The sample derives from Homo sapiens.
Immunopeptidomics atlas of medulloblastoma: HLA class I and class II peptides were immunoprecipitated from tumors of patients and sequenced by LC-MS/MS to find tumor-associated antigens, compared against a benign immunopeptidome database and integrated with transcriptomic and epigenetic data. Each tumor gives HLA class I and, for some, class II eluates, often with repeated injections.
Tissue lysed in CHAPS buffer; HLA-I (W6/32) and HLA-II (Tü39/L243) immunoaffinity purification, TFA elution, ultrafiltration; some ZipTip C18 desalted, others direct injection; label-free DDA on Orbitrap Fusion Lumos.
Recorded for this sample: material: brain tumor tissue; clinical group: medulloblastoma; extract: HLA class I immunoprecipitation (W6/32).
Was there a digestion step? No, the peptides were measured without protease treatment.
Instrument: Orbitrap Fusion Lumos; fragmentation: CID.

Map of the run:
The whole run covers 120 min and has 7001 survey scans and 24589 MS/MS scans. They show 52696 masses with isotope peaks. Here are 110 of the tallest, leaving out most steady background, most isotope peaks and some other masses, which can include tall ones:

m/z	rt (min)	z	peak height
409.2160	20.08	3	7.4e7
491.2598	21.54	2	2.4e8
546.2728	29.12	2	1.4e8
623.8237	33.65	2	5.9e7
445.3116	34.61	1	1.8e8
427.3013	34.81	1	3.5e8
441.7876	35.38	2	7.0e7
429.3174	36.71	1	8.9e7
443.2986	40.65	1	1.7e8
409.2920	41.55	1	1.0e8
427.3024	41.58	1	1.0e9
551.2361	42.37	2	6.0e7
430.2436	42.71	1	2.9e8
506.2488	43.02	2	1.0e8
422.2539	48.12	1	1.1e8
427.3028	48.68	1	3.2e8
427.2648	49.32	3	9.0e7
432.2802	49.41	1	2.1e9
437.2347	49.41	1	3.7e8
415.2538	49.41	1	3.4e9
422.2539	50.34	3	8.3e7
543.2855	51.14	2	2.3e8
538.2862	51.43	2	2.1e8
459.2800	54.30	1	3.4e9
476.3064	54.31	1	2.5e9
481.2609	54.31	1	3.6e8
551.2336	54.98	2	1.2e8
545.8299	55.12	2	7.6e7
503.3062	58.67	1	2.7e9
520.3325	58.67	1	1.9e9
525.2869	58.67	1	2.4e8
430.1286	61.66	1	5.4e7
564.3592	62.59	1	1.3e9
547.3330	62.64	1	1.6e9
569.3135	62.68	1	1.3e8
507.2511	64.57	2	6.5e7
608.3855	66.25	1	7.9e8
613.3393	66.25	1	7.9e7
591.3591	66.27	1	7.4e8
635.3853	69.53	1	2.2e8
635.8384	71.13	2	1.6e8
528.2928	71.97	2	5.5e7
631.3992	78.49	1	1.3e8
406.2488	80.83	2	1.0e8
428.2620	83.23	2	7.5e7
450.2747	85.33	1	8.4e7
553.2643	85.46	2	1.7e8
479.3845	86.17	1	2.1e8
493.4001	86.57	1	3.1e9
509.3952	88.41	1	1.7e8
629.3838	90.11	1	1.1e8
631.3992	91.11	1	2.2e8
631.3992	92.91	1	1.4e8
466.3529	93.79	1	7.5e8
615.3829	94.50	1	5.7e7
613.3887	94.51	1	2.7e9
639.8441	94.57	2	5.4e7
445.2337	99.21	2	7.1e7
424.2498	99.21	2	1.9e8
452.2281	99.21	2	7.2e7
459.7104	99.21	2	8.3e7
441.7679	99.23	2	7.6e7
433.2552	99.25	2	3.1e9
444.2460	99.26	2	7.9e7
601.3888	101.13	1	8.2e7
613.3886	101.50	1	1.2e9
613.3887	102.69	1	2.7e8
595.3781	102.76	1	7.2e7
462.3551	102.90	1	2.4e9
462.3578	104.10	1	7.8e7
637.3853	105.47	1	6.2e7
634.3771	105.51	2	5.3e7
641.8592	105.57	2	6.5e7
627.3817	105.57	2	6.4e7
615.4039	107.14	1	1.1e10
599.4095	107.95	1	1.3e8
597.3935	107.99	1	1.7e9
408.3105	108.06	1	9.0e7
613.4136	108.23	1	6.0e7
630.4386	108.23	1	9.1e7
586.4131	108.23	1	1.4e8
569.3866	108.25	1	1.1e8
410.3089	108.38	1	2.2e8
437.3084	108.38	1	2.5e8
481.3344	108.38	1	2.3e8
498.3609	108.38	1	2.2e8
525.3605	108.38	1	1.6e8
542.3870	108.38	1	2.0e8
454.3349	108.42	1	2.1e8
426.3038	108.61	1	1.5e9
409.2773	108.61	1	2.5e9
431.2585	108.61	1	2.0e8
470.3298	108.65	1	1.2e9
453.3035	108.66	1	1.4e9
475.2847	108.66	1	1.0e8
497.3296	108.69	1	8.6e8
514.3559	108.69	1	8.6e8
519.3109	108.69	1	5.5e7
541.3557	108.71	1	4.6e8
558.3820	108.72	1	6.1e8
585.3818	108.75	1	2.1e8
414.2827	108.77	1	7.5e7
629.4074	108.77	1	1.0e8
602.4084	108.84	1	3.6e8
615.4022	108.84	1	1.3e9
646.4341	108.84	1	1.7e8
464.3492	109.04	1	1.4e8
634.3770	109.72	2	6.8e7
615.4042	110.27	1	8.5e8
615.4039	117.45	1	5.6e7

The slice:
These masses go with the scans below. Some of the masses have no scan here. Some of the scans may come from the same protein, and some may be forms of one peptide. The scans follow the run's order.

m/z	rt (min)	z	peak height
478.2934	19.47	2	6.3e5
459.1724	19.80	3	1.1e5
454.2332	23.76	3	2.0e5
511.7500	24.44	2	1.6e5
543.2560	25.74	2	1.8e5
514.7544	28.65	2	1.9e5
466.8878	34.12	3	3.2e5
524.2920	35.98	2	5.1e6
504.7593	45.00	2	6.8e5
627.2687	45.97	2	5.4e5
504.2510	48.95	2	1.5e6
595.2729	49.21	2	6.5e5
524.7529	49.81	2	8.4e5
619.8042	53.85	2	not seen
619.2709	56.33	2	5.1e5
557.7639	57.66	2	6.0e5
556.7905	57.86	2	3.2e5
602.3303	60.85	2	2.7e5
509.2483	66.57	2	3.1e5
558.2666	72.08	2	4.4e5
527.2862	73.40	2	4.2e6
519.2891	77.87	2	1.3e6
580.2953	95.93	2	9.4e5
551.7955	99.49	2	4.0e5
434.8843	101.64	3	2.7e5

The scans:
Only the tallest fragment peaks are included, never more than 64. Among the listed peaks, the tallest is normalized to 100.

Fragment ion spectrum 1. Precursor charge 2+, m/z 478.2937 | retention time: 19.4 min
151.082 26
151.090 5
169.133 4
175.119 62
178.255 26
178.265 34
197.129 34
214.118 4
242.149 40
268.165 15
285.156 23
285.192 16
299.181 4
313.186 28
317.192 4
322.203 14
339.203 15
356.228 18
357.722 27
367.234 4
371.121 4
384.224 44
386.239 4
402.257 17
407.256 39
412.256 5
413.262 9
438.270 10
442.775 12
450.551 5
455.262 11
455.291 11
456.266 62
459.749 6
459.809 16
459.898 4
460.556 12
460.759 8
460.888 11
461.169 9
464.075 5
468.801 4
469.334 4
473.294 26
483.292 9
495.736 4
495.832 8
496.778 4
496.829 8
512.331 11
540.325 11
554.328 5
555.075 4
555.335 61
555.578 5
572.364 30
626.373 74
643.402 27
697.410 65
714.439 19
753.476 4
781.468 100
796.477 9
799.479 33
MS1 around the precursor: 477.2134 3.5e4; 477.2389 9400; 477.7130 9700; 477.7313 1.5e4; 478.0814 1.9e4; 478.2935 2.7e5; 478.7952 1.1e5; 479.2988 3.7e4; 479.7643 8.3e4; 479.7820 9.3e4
Plausible peptides:
1. AAVAAVAARR [very high]
Source protein: Neutral alpha-glucosidase AB (GANAB, Q14697)
Assignments: 781.468 [b9], 626.373 [y6-17], 697.410 [y7-17], 175.119 [y1], 456.266 [y4-17], 555.335 [y5-17], 384.224 [b5], 242.149 [b3], 407.256 [y8^2], 572.364 [y5], 313.186 [b4], 643.402 [y6], 357.722 [y7^2], 473.294 [y4], 714.439 [y7], 356.228 [a5], 402.257 [y3], 285.192 [a4], 322.203 [y6^2], 442.775 [y9^2], 796.477 [y8-17], 483.292 [b6], 554.328 [b7], 753.476 [a9], 299.181 [internal AAR]

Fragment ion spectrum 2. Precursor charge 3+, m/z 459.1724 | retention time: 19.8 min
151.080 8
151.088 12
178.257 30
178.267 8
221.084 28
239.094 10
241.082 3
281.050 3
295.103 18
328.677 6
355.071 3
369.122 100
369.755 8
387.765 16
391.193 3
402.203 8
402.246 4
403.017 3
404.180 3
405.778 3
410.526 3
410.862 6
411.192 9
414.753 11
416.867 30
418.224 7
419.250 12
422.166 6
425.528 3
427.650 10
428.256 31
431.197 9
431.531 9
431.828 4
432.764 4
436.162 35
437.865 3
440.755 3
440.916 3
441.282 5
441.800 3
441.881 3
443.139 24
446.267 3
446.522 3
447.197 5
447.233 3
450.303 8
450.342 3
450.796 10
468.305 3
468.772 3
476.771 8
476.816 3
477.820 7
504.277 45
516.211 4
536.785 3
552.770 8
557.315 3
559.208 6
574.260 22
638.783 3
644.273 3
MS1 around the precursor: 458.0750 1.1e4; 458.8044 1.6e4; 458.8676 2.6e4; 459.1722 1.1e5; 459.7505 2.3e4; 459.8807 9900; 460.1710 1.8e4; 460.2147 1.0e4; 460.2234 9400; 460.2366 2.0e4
Plausible peptides: unknown

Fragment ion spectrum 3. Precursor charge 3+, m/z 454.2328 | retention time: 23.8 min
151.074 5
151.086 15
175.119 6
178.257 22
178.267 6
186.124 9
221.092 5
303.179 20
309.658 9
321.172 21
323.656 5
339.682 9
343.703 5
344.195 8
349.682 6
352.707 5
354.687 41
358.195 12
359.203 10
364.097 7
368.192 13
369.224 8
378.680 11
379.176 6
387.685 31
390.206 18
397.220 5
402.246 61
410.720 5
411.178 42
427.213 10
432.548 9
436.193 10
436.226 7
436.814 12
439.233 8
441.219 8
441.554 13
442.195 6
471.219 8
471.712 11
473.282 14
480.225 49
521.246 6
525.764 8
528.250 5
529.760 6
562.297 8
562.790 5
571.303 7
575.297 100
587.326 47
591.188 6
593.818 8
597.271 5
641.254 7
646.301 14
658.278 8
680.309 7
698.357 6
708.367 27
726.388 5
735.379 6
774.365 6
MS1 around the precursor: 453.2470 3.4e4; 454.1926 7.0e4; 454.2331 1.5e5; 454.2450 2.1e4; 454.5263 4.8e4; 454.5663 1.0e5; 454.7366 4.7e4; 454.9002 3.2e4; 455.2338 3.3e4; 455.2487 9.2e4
Plausible peptides:
1. SSKDEVQNAVQR [very high]
Source protein: Collagen alpha-3(VI) chain (COL6A3, P12111)
Assignments: 402.246 [y3], 480.225 [b9^2], 587.326 [y5], 387.685 [b7^2], 303.179 [y2], 473.282 [y4], 646.301 [b6], 358.195 [y6^2], 471.712 [b9-17^2], 378.680 [b7-18^2], 436.193 [b8-17^2], 471.219 [b9-18^2], 593.818 [y10^2], 529.760 [b10^2], 698.357 [y6-17], 521.246 [b10-17^2], 774.365 [b7], 379.176 [b7-17^2], 349.682 [y6-17^2], 175.119 [y1], 323.656 [b6^2]

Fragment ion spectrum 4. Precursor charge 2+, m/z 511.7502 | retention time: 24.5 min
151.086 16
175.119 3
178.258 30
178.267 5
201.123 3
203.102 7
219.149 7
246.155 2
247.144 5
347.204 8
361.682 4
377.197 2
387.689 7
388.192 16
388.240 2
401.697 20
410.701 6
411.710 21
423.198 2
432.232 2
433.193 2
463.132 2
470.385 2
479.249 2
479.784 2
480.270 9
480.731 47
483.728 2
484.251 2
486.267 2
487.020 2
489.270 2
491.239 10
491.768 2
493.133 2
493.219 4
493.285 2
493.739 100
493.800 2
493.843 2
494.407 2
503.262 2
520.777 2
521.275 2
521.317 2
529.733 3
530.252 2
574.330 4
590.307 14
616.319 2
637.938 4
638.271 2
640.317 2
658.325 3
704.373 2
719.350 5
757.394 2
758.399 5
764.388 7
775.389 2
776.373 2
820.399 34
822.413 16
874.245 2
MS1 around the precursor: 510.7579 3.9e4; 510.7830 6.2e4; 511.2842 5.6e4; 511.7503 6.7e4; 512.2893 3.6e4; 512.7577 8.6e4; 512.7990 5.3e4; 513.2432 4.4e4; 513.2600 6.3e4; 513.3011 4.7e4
Plausible peptides:
1. TTTEVNMAR [very high]
Source protein: Prefoldin subunit 3 (VBP1, P61758)
Assignments: 820.399 [y7], 401.697 [y7-18^2], 590.307 [y5], 491.239 [y4], 203.102 [b2], 410.701 [y7^2], 719.350 [y6], 175.119 [y1], 377.197 [y3], 246.155 [y2], 433.193 [b4]

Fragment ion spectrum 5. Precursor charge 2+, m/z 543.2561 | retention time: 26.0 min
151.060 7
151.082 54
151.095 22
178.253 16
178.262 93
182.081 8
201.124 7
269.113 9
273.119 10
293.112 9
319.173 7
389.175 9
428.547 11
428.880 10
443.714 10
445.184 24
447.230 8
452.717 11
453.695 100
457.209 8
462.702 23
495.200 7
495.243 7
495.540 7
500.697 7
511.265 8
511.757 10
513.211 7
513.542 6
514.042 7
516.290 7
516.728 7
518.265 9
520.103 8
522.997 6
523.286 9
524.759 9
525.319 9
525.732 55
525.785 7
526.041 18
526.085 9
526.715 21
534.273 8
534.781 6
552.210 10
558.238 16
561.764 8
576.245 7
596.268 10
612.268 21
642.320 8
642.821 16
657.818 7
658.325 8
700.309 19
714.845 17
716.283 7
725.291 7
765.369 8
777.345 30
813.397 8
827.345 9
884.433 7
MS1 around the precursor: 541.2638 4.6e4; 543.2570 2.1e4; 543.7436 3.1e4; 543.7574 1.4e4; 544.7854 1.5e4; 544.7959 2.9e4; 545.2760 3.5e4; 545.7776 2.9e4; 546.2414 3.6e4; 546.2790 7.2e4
Plausible peptides:
1. NSALRQM(ox)SY [high]
Source protein: RNA-binding protein 7 (RBM7, Q9Y580)
Assignments: 700.309 [y5], 452.717 [b8^2], 443.714 [b8-18^2], 273.119 [b3], 269.113 [y2], 813.397 [y6], 182.081 [y1], 884.433 [y7]

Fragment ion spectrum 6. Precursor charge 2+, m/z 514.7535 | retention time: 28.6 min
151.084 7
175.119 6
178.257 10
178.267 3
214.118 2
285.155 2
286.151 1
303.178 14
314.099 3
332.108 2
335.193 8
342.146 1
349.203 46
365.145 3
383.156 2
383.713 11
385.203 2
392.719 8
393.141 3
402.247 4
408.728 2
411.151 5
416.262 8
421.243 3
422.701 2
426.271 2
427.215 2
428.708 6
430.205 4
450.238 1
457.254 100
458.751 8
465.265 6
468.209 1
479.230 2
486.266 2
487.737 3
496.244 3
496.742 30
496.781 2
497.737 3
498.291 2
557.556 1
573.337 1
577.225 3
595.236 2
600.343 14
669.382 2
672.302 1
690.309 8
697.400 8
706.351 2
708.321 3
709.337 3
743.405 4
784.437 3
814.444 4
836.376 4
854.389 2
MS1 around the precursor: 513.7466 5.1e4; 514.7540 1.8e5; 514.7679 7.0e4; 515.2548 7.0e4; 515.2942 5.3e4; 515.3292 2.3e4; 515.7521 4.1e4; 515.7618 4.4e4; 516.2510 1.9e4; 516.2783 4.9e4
Plausible peptides:
1. EDSPPSLQR [very high]
Source protein: Vascular endothelial growth factor receptor 3 (FLT4, P35916)
Assignments: 349.203 [y6^2], 303.178 [y2], 600.343 [y5], 383.713 [y7-18^2], 416.262 [y3], 697.400 [y6], 392.719 [y7^2], 175.119 [y1], 411.151 [b4-18], 836.376 [b8-18], 784.437 [y7], 708.321 [b7-18], 314.099 [b3-18], 595.236 [b6-18], 332.108 [b3], 486.266 [y4-17], 854.389 [b8], 450.238 [y8^2], 286.151 [y2-17]

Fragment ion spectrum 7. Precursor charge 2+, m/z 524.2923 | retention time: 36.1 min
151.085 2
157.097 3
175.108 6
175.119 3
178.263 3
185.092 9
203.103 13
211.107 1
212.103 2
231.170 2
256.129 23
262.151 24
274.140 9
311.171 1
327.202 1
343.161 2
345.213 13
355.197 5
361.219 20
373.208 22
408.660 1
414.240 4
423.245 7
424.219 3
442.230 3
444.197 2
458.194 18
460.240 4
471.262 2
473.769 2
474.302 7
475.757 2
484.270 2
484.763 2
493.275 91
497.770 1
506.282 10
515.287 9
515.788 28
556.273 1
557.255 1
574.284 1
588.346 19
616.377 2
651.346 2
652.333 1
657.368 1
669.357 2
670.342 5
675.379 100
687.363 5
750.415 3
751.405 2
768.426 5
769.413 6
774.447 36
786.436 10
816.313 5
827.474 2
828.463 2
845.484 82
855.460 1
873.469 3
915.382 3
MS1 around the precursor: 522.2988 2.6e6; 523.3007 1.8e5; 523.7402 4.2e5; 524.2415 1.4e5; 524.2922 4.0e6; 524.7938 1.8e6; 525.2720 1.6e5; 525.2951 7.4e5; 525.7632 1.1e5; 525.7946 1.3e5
Plausible peptides:
1. TTASAQLISR [moderate]
Assignments: 845.484 [y8], 774.447 [y7], 262.151 [y2], 256.129 [b3-18], 203.103 [b2], 786.436 [b8], 185.092 [b2-18], 515.287 [p-18^2], 274.140 [b3], 423.245 [y8^2], 175.108 [a2], 769.413 [b8-17], 768.426 [b8-18], 414.240 [y8-18^2], 175.119 [y1], 873.469 [b9], 473.769 [y9^2], 616.377 [y5], 343.161 [b4-18], 827.474 [y8-18], 828.463 [y8-17], 855.460 [b9-18]

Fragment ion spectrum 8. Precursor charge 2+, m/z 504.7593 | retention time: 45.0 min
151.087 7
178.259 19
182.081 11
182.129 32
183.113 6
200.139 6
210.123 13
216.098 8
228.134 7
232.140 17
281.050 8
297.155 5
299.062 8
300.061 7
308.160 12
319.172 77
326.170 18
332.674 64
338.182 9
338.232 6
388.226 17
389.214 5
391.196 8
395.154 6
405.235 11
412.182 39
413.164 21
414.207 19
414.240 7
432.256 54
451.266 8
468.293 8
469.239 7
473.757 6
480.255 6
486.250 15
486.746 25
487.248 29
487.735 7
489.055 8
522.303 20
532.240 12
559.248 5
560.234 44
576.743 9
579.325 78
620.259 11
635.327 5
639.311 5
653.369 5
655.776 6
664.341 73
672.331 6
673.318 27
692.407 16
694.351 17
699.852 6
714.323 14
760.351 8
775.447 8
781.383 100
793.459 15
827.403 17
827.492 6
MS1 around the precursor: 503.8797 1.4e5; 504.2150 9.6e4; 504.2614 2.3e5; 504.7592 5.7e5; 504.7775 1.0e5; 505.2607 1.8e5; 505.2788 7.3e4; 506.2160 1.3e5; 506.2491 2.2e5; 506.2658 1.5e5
Plausible peptides:
1. QVSDFLSGR [very high]
Source protein: Midnolin (MIDN, Q504T8)
Assignments: 781.383 [y7], 579.325 [y5], 319.172 [y3], 432.256 [y4], 560.234 [b5-17], 412.182 [b4-18], 673.318 [b6-17], 413.164 [b4-17], 232.140 [y2], 694.351 [y6], 210.123 [b2-18], 391.196 [y7^2], 760.351 [b7-17], 228.134 [b2], 672.331 [b6-18], 200.139 [a2], 559.248 [b5-18], 297.155 [b3-18]
Looks chimeric with: TNTGLALRY (2+), giving 182.081 [y1], 216.098 [b2], 338.182 [y2], 451.266 [y3], 487.248 [b5], 522.303 [y4], 692.407 [y6], 793.459 [y7]

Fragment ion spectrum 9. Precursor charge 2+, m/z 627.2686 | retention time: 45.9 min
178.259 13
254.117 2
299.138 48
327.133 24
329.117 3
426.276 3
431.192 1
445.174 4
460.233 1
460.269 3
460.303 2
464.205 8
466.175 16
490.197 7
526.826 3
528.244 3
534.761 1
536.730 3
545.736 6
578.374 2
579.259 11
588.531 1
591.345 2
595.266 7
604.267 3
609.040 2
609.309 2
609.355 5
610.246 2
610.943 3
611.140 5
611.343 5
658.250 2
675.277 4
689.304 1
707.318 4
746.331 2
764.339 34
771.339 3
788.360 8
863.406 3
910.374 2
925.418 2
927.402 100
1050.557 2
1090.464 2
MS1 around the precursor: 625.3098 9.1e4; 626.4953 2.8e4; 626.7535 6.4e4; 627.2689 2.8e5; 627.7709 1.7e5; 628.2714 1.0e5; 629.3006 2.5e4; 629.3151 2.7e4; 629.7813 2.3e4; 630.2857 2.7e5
Plausible peptides:
1. YYYGQIHM(ox)Y [very high]
Source protein: Zinc finger protein GLI2 (GLI2, P10070)
Assignments: 927.402 [y7], 299.138 [a2], 764.339 [y6], 327.133 [b2], 466.175 [y3], 579.259 [y4], 788.360 [b6], 464.205 [y7^2], 490.197 [b3], 595.266 [p-64^2], 545.736 [y8^2], 707.318 [y5], 675.277 [b5], 771.339 [b6-17], 536.730 [b8^2], 863.406 [y7-64], 329.117 [y2], 925.418 [b7], 1090.464 [y8], 910.374 [y7-17], 658.250 [b5-17]

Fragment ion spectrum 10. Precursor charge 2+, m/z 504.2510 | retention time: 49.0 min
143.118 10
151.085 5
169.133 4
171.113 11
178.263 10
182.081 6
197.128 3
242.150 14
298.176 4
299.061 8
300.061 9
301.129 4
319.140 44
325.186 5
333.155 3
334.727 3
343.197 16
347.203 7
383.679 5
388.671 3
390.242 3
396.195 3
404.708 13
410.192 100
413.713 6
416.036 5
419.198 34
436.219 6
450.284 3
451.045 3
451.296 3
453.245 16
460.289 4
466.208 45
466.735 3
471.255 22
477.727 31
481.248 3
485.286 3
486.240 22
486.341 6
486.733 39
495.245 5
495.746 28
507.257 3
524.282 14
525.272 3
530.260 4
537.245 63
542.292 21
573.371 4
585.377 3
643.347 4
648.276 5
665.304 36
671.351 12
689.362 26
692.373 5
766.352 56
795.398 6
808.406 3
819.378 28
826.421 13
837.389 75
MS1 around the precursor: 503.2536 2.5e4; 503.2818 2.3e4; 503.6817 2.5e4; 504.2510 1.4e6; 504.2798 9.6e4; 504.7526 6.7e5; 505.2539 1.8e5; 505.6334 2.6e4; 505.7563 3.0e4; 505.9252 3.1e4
Plausible peptides:
1. GLATQAFHY [very high]
Source protein: Protein transport protein Sec16A (SEC16A, O15027)
Assignments: 410.192 [y7-18^2], 837.389 [y7], 537.245 [y4], 766.352 [y6], 466.208 [y3], 319.140 [y2], 665.304 [y5], 419.198 [y7^2], 819.378 [y7-18], 689.362 [b7], 471.255 [b5], 542.292 [b6], 343.197 [b4], 453.245 [b5-18], 524.282 [b6-18], 242.150 [b3], 826.421 [b8], 404.708 [b8-18^2], 671.351 [b7-18], 171.113 [b2], 143.118 [a2], 413.713 [b8^2], 182.081 [y1], 383.679 [y6^2], 495.245 [p-18^2], 325.186 [b4-18], 648.276 [y5-17], 301.129 [y2-18], 525.272 [b6-17], 808.406 [b8-18], 333.155 [y5^2], 466.735 [y8-18^2]

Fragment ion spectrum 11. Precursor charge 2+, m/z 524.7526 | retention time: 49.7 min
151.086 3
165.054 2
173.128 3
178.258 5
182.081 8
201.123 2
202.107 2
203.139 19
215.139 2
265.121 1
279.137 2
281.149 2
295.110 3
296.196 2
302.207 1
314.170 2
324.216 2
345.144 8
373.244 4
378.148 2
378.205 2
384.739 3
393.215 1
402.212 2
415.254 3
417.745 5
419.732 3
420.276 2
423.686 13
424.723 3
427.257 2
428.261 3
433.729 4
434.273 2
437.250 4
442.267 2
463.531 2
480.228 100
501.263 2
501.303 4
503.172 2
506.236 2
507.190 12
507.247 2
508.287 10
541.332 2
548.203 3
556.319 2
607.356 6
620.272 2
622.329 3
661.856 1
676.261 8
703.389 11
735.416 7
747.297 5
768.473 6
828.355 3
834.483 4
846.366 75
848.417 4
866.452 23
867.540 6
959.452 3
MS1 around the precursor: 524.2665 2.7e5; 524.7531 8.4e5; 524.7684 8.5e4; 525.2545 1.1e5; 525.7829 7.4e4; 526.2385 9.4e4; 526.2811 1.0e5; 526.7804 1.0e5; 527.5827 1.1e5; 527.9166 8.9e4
Plausible peptides:
1. MESAEQAVLA [very high]
Source protein: Drebrin (DBN1, Q16643)
Assignments: 846.366 [b8], 203.139 [y2], 676.261 [b6], 747.297 [b7], 373.244 [y4], 501.303 [y5], 959.452 [b9], 548.203 [b5], 828.355 [b8-18], 302.207 [y3]
Looks chimeric with: LTVQVARVY (2+), giving 182.081 [y1], 215.139 [b2], 281.149 [y2], 437.250 [y3], 442.267 [b4], 508.287 [y4], 541.332 [b5], 607.356 [y5], 735.416 [y6], 768.473 [b7], 834.483 [y7], 867.540 [b8]

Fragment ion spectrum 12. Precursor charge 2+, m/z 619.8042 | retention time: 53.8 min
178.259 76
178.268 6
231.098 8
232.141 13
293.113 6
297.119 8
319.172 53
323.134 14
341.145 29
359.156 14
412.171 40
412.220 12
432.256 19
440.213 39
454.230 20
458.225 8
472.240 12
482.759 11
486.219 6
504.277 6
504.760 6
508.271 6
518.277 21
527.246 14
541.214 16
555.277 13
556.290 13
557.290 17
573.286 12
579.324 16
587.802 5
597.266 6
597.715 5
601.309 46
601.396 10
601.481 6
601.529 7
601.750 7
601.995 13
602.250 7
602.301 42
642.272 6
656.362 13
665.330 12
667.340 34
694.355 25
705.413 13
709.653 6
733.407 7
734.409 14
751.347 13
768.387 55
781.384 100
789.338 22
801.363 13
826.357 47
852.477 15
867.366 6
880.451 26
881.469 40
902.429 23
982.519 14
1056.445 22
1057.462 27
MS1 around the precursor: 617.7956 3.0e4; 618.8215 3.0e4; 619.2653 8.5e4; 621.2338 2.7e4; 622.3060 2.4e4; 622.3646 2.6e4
Compared with scan 8, the neutral mass is about 230.09 Da heavier. The peaks in common include that scan's y2, y3, y4, y5, y6 and y7. Shifted by that mass: that scan's b2 to 458.225 (b4 here).
Plausible peptides:
1. ETQVSDFLSGR [very high]
Source protein: Midnolin (MIDN, Q504T8)
Assignments: 781.384 [y7], 319.172 [y3], 440.213 [b4-18], 341.145 [b3-18], 880.451 [y8], 694.355 [y6], 902.429 [b8-18], 789.338 [b7-18], 432.256 [y4], 579.324 [y5], 527.246 [b5-18], 359.156 [b3], 232.141 [y2], 555.277 [y10^2], 231.098 [b2], 458.225 [b4], 504.760 [y9^2], 642.272 [b6-18]

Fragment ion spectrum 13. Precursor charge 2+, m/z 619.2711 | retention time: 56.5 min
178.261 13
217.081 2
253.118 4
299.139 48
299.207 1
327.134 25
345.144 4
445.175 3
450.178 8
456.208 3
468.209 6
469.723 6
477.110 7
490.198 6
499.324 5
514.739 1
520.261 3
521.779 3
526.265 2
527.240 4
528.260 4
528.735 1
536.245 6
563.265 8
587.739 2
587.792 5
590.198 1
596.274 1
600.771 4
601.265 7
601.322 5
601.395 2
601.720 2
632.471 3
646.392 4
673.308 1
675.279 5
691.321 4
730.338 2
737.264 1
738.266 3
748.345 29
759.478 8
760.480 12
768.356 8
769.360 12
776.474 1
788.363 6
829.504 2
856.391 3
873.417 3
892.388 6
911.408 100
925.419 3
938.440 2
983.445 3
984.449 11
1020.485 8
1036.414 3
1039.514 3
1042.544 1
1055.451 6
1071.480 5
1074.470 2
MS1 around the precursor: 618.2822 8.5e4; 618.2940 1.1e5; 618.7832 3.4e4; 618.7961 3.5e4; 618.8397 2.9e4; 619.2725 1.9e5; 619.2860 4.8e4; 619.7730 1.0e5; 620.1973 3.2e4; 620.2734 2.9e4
Against scan 9, this peptide measures about 15.99 Da lighter. Recurring here: that scan's b2, b3, b5, b6 and b7. Shifted by that mass, divided by the ion's charge: that scan's b8^2 to 528.735, y3 to 450.178, y4 to 563.265, y5 to 691.321, y6 to 748.345.
Plausible peptides:
1. YYYGQIHMY [very high]
Source protein: Zinc finger protein GLI2 (GLI2, P10070)
Assignments: 911.408 [y7], 299.139 [a2], 748.345 [y6], 327.134 [b2], 563.265 [y4], 450.178 [y3], 490.198 [b3], 788.363 [b6], 675.279 [b5], 691.321 [y5], 456.208 [y7^2], 925.419 [b7], 1074.470 [y8], 528.735 [b8^2]

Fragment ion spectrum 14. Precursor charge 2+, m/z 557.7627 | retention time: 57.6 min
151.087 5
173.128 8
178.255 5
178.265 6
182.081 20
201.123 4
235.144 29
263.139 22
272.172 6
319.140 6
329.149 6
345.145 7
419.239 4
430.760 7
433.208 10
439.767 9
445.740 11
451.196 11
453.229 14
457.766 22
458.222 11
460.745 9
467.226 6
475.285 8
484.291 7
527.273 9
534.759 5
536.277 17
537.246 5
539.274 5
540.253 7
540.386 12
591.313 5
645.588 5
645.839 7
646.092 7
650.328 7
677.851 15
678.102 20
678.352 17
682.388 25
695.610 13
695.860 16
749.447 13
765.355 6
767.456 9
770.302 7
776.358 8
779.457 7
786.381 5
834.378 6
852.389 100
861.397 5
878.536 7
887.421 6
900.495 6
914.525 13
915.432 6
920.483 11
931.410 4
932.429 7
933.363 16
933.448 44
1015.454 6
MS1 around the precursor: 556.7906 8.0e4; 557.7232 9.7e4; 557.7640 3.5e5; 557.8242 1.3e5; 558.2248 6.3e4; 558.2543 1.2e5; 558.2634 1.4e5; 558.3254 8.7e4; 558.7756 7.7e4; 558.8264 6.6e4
Plausible peptides:
1. VYSDLHAFY [very high]
Source protein: Glycoprotein endo-alpha-1,2-mannosidase-like protein (MANEAL, Q5VSG8)
Assignments: 852.389 [y7], 933.448 [b8], 235.144 [a2], 263.139 [b2], 182.081 [y1], 458.222 [b8-18^2], 650.328 [y5], 1015.454 [y8], 915.432 [b8-18], 834.378 [y7-18], 329.149 [y2], 467.226 [b8^2], 765.355 [y6], 786.381 [b7], 537.246 [y4]

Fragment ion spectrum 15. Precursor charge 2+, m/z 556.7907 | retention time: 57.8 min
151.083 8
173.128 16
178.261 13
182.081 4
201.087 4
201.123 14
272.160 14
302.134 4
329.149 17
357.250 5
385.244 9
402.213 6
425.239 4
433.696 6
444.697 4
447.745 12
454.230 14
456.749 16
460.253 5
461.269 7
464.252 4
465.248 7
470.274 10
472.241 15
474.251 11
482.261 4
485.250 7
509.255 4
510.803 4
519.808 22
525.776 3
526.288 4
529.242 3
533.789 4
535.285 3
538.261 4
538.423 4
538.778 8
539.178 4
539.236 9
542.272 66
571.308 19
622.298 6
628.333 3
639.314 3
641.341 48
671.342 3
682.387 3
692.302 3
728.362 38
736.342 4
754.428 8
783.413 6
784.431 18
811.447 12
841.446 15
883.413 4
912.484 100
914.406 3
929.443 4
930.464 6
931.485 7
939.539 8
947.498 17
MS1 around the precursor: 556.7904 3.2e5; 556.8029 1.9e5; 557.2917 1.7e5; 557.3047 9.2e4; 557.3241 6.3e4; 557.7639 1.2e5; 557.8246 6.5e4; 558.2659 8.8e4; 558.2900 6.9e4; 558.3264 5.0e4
Plausible peptides:
1. AETGLVGRYF [very high]
Source protein: Protocadherin gamma-C3 (PCDHGC3, Q9UN70)
Assignments: 542.272 [y4], 641.341 [y5], 571.308 [b6], 784.431 [b8], 329.149 [y2], 947.498 [b9], 456.749 [y8^2], 472.241 [b5], 454.230 [b5-18], 447.745 [y8-18^2], 811.447 [y7], 474.251 [b9^2], 754.428 [y6], 485.250 [y3], 465.248 [b9-18^2], 930.464 [b9-17], 201.087 [b2], 302.134 [b3], 628.333 [b7]
Looks chimeric with: TVAIGDVYFK (2+), giving 201.123 [b2], 272.160 [b3], 385.244 [b4], 671.342 [y5], 728.362 [y6], 841.446 [y7], 912.484 [y8]

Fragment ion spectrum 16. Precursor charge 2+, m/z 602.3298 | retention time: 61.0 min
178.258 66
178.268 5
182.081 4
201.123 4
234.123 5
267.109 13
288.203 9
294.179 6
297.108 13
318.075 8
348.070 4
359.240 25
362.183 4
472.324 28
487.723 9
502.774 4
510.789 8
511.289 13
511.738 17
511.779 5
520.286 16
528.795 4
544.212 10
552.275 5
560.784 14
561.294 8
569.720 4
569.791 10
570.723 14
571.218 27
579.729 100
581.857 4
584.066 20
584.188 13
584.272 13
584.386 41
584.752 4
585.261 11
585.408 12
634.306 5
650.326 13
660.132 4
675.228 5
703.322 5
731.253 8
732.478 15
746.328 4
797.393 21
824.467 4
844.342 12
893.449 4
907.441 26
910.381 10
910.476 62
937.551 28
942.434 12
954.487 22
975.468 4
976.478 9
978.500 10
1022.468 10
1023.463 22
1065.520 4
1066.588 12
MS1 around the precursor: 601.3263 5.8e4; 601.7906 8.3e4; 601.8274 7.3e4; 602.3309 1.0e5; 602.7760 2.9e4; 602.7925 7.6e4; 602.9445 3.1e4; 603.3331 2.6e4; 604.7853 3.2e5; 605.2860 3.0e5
Plausible peptides:
1. HELGNVFLKF [very high]
Source protein: Phosphatidylinositol 3,4,5-trisphosphate-dependent Rac exchanger 1 protein (PREX1, Q8TCU6)
Assignments: 910.476 [b8], 937.551 [y8], 797.393 [b7], 267.109 [b2], 650.326 [b6], 1066.588 [y9], 510.789 [b9-18^2], 294.179 [y2], 893.449 [b8-17], 362.183 [b3-18], 824.467 [y7]

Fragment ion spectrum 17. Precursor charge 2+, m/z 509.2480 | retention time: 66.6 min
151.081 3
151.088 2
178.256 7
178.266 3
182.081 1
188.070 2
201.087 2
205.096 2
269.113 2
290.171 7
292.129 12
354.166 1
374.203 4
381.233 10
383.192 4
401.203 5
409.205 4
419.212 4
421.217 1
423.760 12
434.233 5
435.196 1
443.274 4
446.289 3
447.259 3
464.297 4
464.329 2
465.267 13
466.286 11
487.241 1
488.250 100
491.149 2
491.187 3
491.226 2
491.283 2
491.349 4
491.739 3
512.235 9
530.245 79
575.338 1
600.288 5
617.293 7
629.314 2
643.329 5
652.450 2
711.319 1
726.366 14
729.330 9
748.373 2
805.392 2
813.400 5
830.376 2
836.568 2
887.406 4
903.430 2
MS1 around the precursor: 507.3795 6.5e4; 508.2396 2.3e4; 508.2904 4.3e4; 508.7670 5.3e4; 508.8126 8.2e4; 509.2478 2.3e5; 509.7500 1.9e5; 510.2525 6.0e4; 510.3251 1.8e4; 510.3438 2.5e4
Plausible peptides:
1. AESLEPVSW [very high]
Source protein: Tensin-2 (TNS2, Q63HR2)
Assignments: 488.250 [y4], 530.245 [b5], 726.366 [b7], 292.129 [y2], 512.235 [b5-18], 617.293 [y5], 813.400 [b8], 401.203 [b4], 383.192 [b4-18], 205.096 [y1], 201.087 [b2]

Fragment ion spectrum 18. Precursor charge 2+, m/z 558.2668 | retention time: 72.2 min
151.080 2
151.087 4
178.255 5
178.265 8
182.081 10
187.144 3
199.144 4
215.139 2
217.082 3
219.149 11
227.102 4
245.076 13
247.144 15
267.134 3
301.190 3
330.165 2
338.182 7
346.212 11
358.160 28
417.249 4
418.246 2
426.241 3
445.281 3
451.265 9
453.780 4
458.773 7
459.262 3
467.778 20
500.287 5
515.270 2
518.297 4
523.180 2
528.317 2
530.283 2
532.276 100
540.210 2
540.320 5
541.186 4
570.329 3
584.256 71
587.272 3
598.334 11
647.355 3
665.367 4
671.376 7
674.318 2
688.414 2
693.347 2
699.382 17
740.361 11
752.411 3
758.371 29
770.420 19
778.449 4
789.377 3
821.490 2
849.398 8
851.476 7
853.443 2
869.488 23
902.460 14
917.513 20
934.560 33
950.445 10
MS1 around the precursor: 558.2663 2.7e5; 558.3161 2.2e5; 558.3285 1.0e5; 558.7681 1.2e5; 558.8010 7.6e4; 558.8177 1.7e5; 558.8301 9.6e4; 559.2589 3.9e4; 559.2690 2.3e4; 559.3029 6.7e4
Plausible peptides:
1. DELPEPPATF [very high]
Source protein: Drebrin (DBN1, Q16643)
Assignments: 532.276 [y5], 584.256 [b5], 758.371 [y7], 358.160 [b3], 245.076 [b2], 740.361 [y7-18], 950.445 [b9], 849.398 [b8], 227.102 [internal PE], 267.134 [y2], 217.082 [a2], 853.443 [y8-18], 330.165 [a3]
Looks chimeric with: VFVATFLRY (2+), giving 182.081 [y1], 247.144 [b2], 338.182 [y2], 346.212 [b3], 417.249 [b4], 451.265 [y3], 518.297 [b5], 598.334 [y4], 665.367 [b6], 699.382 [y5], 770.420 [y6], 778.449 [b7], 869.488 [y7]

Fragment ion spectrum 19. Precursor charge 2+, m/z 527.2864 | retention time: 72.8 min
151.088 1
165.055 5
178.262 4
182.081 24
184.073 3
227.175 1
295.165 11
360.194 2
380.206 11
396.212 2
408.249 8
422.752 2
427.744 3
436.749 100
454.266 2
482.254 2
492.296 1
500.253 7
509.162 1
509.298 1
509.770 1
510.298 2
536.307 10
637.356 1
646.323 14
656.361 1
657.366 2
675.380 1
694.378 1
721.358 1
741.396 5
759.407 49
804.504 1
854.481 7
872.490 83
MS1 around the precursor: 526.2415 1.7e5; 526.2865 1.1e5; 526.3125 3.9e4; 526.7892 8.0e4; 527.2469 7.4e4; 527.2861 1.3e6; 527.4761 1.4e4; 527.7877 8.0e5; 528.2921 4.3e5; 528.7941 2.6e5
Plausible peptides:
1. VM(ox)LGTQLLY [very high]
Source protein: Mortality factor 4-like protein 1 (MORF4L1, Q9UBU8) (or a close relative)
Assignments: 872.490 [b8], 759.407 [b7], 182.081 [y1], 646.323 [b6], 295.165 [y2], 536.307 [y4], 408.249 [y3], 500.253 [b5-18], 854.481 [b8-18], 741.396 [b7-18], 454.266 [b5-64], 360.194 [b3], 694.378 [y6], 227.175 [internal LL], 637.356 [y5]

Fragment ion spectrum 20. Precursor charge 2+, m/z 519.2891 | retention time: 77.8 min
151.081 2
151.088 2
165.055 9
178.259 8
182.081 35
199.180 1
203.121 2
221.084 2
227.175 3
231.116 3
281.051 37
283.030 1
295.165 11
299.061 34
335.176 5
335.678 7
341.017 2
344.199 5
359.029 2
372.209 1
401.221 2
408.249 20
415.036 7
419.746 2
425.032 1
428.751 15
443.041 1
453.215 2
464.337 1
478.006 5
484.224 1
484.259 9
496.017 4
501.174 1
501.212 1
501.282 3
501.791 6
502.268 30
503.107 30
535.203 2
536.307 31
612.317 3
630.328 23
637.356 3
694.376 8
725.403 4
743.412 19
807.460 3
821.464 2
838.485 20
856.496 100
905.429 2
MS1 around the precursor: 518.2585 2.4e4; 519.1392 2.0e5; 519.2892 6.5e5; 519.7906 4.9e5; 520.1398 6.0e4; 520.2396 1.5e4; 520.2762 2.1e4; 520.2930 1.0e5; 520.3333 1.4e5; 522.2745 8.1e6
Against scan 19, the neutral mass is about 15.99 Da lighter. Shared peaks include that scan's y1, y2, y3, y4, y5 and y6. Moved by the same mass: that scan's b3 to 344.199, b6 to 630.328, b7 to 743.412, b8 to 856.496.
Plausible peptides:
1. VMLGTQLLY [very high]
Source protein: Mortality factor 4-like protein 1 (MORF4L1, Q9UBU8) (or a close relative)
Assignments: 856.496 [b8], 182.081 [y1], 536.307 [y4], 502.268 [b5], 630.328 [b6], 408.249 [y3], 838.485 [b8-18], 743.412 [b7], 295.165 [y2], 484.259 [b5-18], 694.376 [y6], 344.199 [b3], 725.403 [b7-18], 227.175 [internal LL], 231.116 [b2], 807.460 [y7], 612.317 [b6-18], 637.356 [y5], 203.121 [a2], 401.221 [b4], 199.180 [internal LL-28]

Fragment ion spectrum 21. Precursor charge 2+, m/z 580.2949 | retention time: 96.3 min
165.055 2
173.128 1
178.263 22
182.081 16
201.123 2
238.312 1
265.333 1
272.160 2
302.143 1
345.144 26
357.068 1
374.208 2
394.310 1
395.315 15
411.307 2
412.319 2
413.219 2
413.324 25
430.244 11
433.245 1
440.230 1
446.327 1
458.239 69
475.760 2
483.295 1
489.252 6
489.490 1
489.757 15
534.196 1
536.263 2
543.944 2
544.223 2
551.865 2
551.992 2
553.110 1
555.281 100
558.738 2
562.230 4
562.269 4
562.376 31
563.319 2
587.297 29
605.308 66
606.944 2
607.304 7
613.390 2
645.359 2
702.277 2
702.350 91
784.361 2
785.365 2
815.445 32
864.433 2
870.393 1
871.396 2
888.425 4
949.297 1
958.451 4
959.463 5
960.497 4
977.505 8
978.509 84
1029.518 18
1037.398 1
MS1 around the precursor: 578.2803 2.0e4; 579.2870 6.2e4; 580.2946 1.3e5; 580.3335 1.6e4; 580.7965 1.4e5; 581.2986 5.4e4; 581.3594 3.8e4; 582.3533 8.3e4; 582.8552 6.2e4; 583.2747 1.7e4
Plausible peptides:
1. TVAWFPLYY [very high]
Source protein: Receptor expression-enhancing protein 3 (REEP3, Q6NUK4)
Assignments: 555.281 [y4], 978.509 [b8], 458.239 [b4], 605.308 [b5], 815.445 [b7], 587.297 [b5-18], 345.144 [y2], 182.081 [y1], 430.244 [a4], 959.463 [y7], 888.425 [y6], 960.497 [b8-18], 201.123 [b2], 374.208 [internal PLY], 272.160 [b3], 440.230 [b4-18], 173.128 [a2]

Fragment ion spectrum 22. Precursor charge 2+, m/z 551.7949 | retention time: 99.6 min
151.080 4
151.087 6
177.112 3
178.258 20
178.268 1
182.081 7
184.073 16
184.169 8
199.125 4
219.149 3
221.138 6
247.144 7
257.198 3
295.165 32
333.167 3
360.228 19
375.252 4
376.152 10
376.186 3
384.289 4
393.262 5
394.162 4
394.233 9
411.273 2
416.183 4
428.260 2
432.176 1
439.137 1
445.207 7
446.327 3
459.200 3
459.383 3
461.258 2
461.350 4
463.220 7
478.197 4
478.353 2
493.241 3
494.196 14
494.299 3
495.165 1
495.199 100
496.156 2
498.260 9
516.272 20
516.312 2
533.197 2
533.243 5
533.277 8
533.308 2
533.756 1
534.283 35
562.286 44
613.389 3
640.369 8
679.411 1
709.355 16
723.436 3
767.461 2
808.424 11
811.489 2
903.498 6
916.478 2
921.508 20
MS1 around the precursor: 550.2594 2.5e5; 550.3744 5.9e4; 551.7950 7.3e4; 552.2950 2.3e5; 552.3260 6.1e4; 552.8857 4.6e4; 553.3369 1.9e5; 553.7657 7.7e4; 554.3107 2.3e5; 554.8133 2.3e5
Plausible peptides:
1. SVFEVFVLY [very high]
Source protein: Methylenetetrahydrofolate reductase (NADPH) (MTHFR, P42898)
Assignments: 562.286 [b5], 295.165 [y2], 921.508 [b8], 360.228 [internal FVL], 709.355 [b6], 808.424 [b7], 394.233 [y3], 640.369 [y5], 463.220 [b4], 182.081 [y1], 445.207 [b4-18], 903.498 [b8-18], 376.186 [internal VFE], 916.478 [y7]

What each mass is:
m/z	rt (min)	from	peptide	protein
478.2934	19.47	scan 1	AAVAAVAARR	GANAB
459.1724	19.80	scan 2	unknown	-
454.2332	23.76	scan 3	SSKDEVQNAVQR	COL6A3
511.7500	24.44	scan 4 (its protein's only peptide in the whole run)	TTTEVNMAR	VBP1 (rests on one peptide)
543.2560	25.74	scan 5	NSALRQM(ox)SY	RBM7
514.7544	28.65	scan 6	EDSPPSLQR	FLT4
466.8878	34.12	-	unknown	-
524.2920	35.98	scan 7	TTASAQLISR (uncertain)	-
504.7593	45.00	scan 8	QVSDFLSGR	MIDN
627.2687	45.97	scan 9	YYYGQIHM(ox)Y	GLI2
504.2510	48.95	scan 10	GLATQAFHY	SEC16A
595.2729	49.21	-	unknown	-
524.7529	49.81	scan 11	MESAEQAVLA	DBN1
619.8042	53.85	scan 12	ETQVSDFLSGR	MIDN
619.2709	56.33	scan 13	YYYGQIHMY	GLI2
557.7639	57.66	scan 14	VYSDLHAFY	MANEAL
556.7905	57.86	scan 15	AETGLVGRYF	PCDHGC3
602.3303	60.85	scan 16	HELGNVFLKF	PREX1
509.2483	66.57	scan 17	AESLEPVSW	TNS2
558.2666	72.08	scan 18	DELPEPPATF	DBN1
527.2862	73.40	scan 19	VM(ox)LGTQLLY	MORF4L1 (or a close relative)
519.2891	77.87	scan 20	VMLGTQLLY	MORF4L1 (or a close relative)
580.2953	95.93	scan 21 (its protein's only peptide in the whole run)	TVAWFPLYY	REEP3 (rests on one peptide)
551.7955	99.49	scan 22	SVFEVFVLY	MTHFR
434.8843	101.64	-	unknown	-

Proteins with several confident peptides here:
- Scans 8 and 12: 2 peptides of Midnolin (MIDN, Q504T8). These scans cover residues 126-136 of its 468 residues.
- Scans 11 and 18: 2 peptides of Drebrin (DBN1, Q16643). These scans cover residues 424-433 and 534-543 of its 649 residues.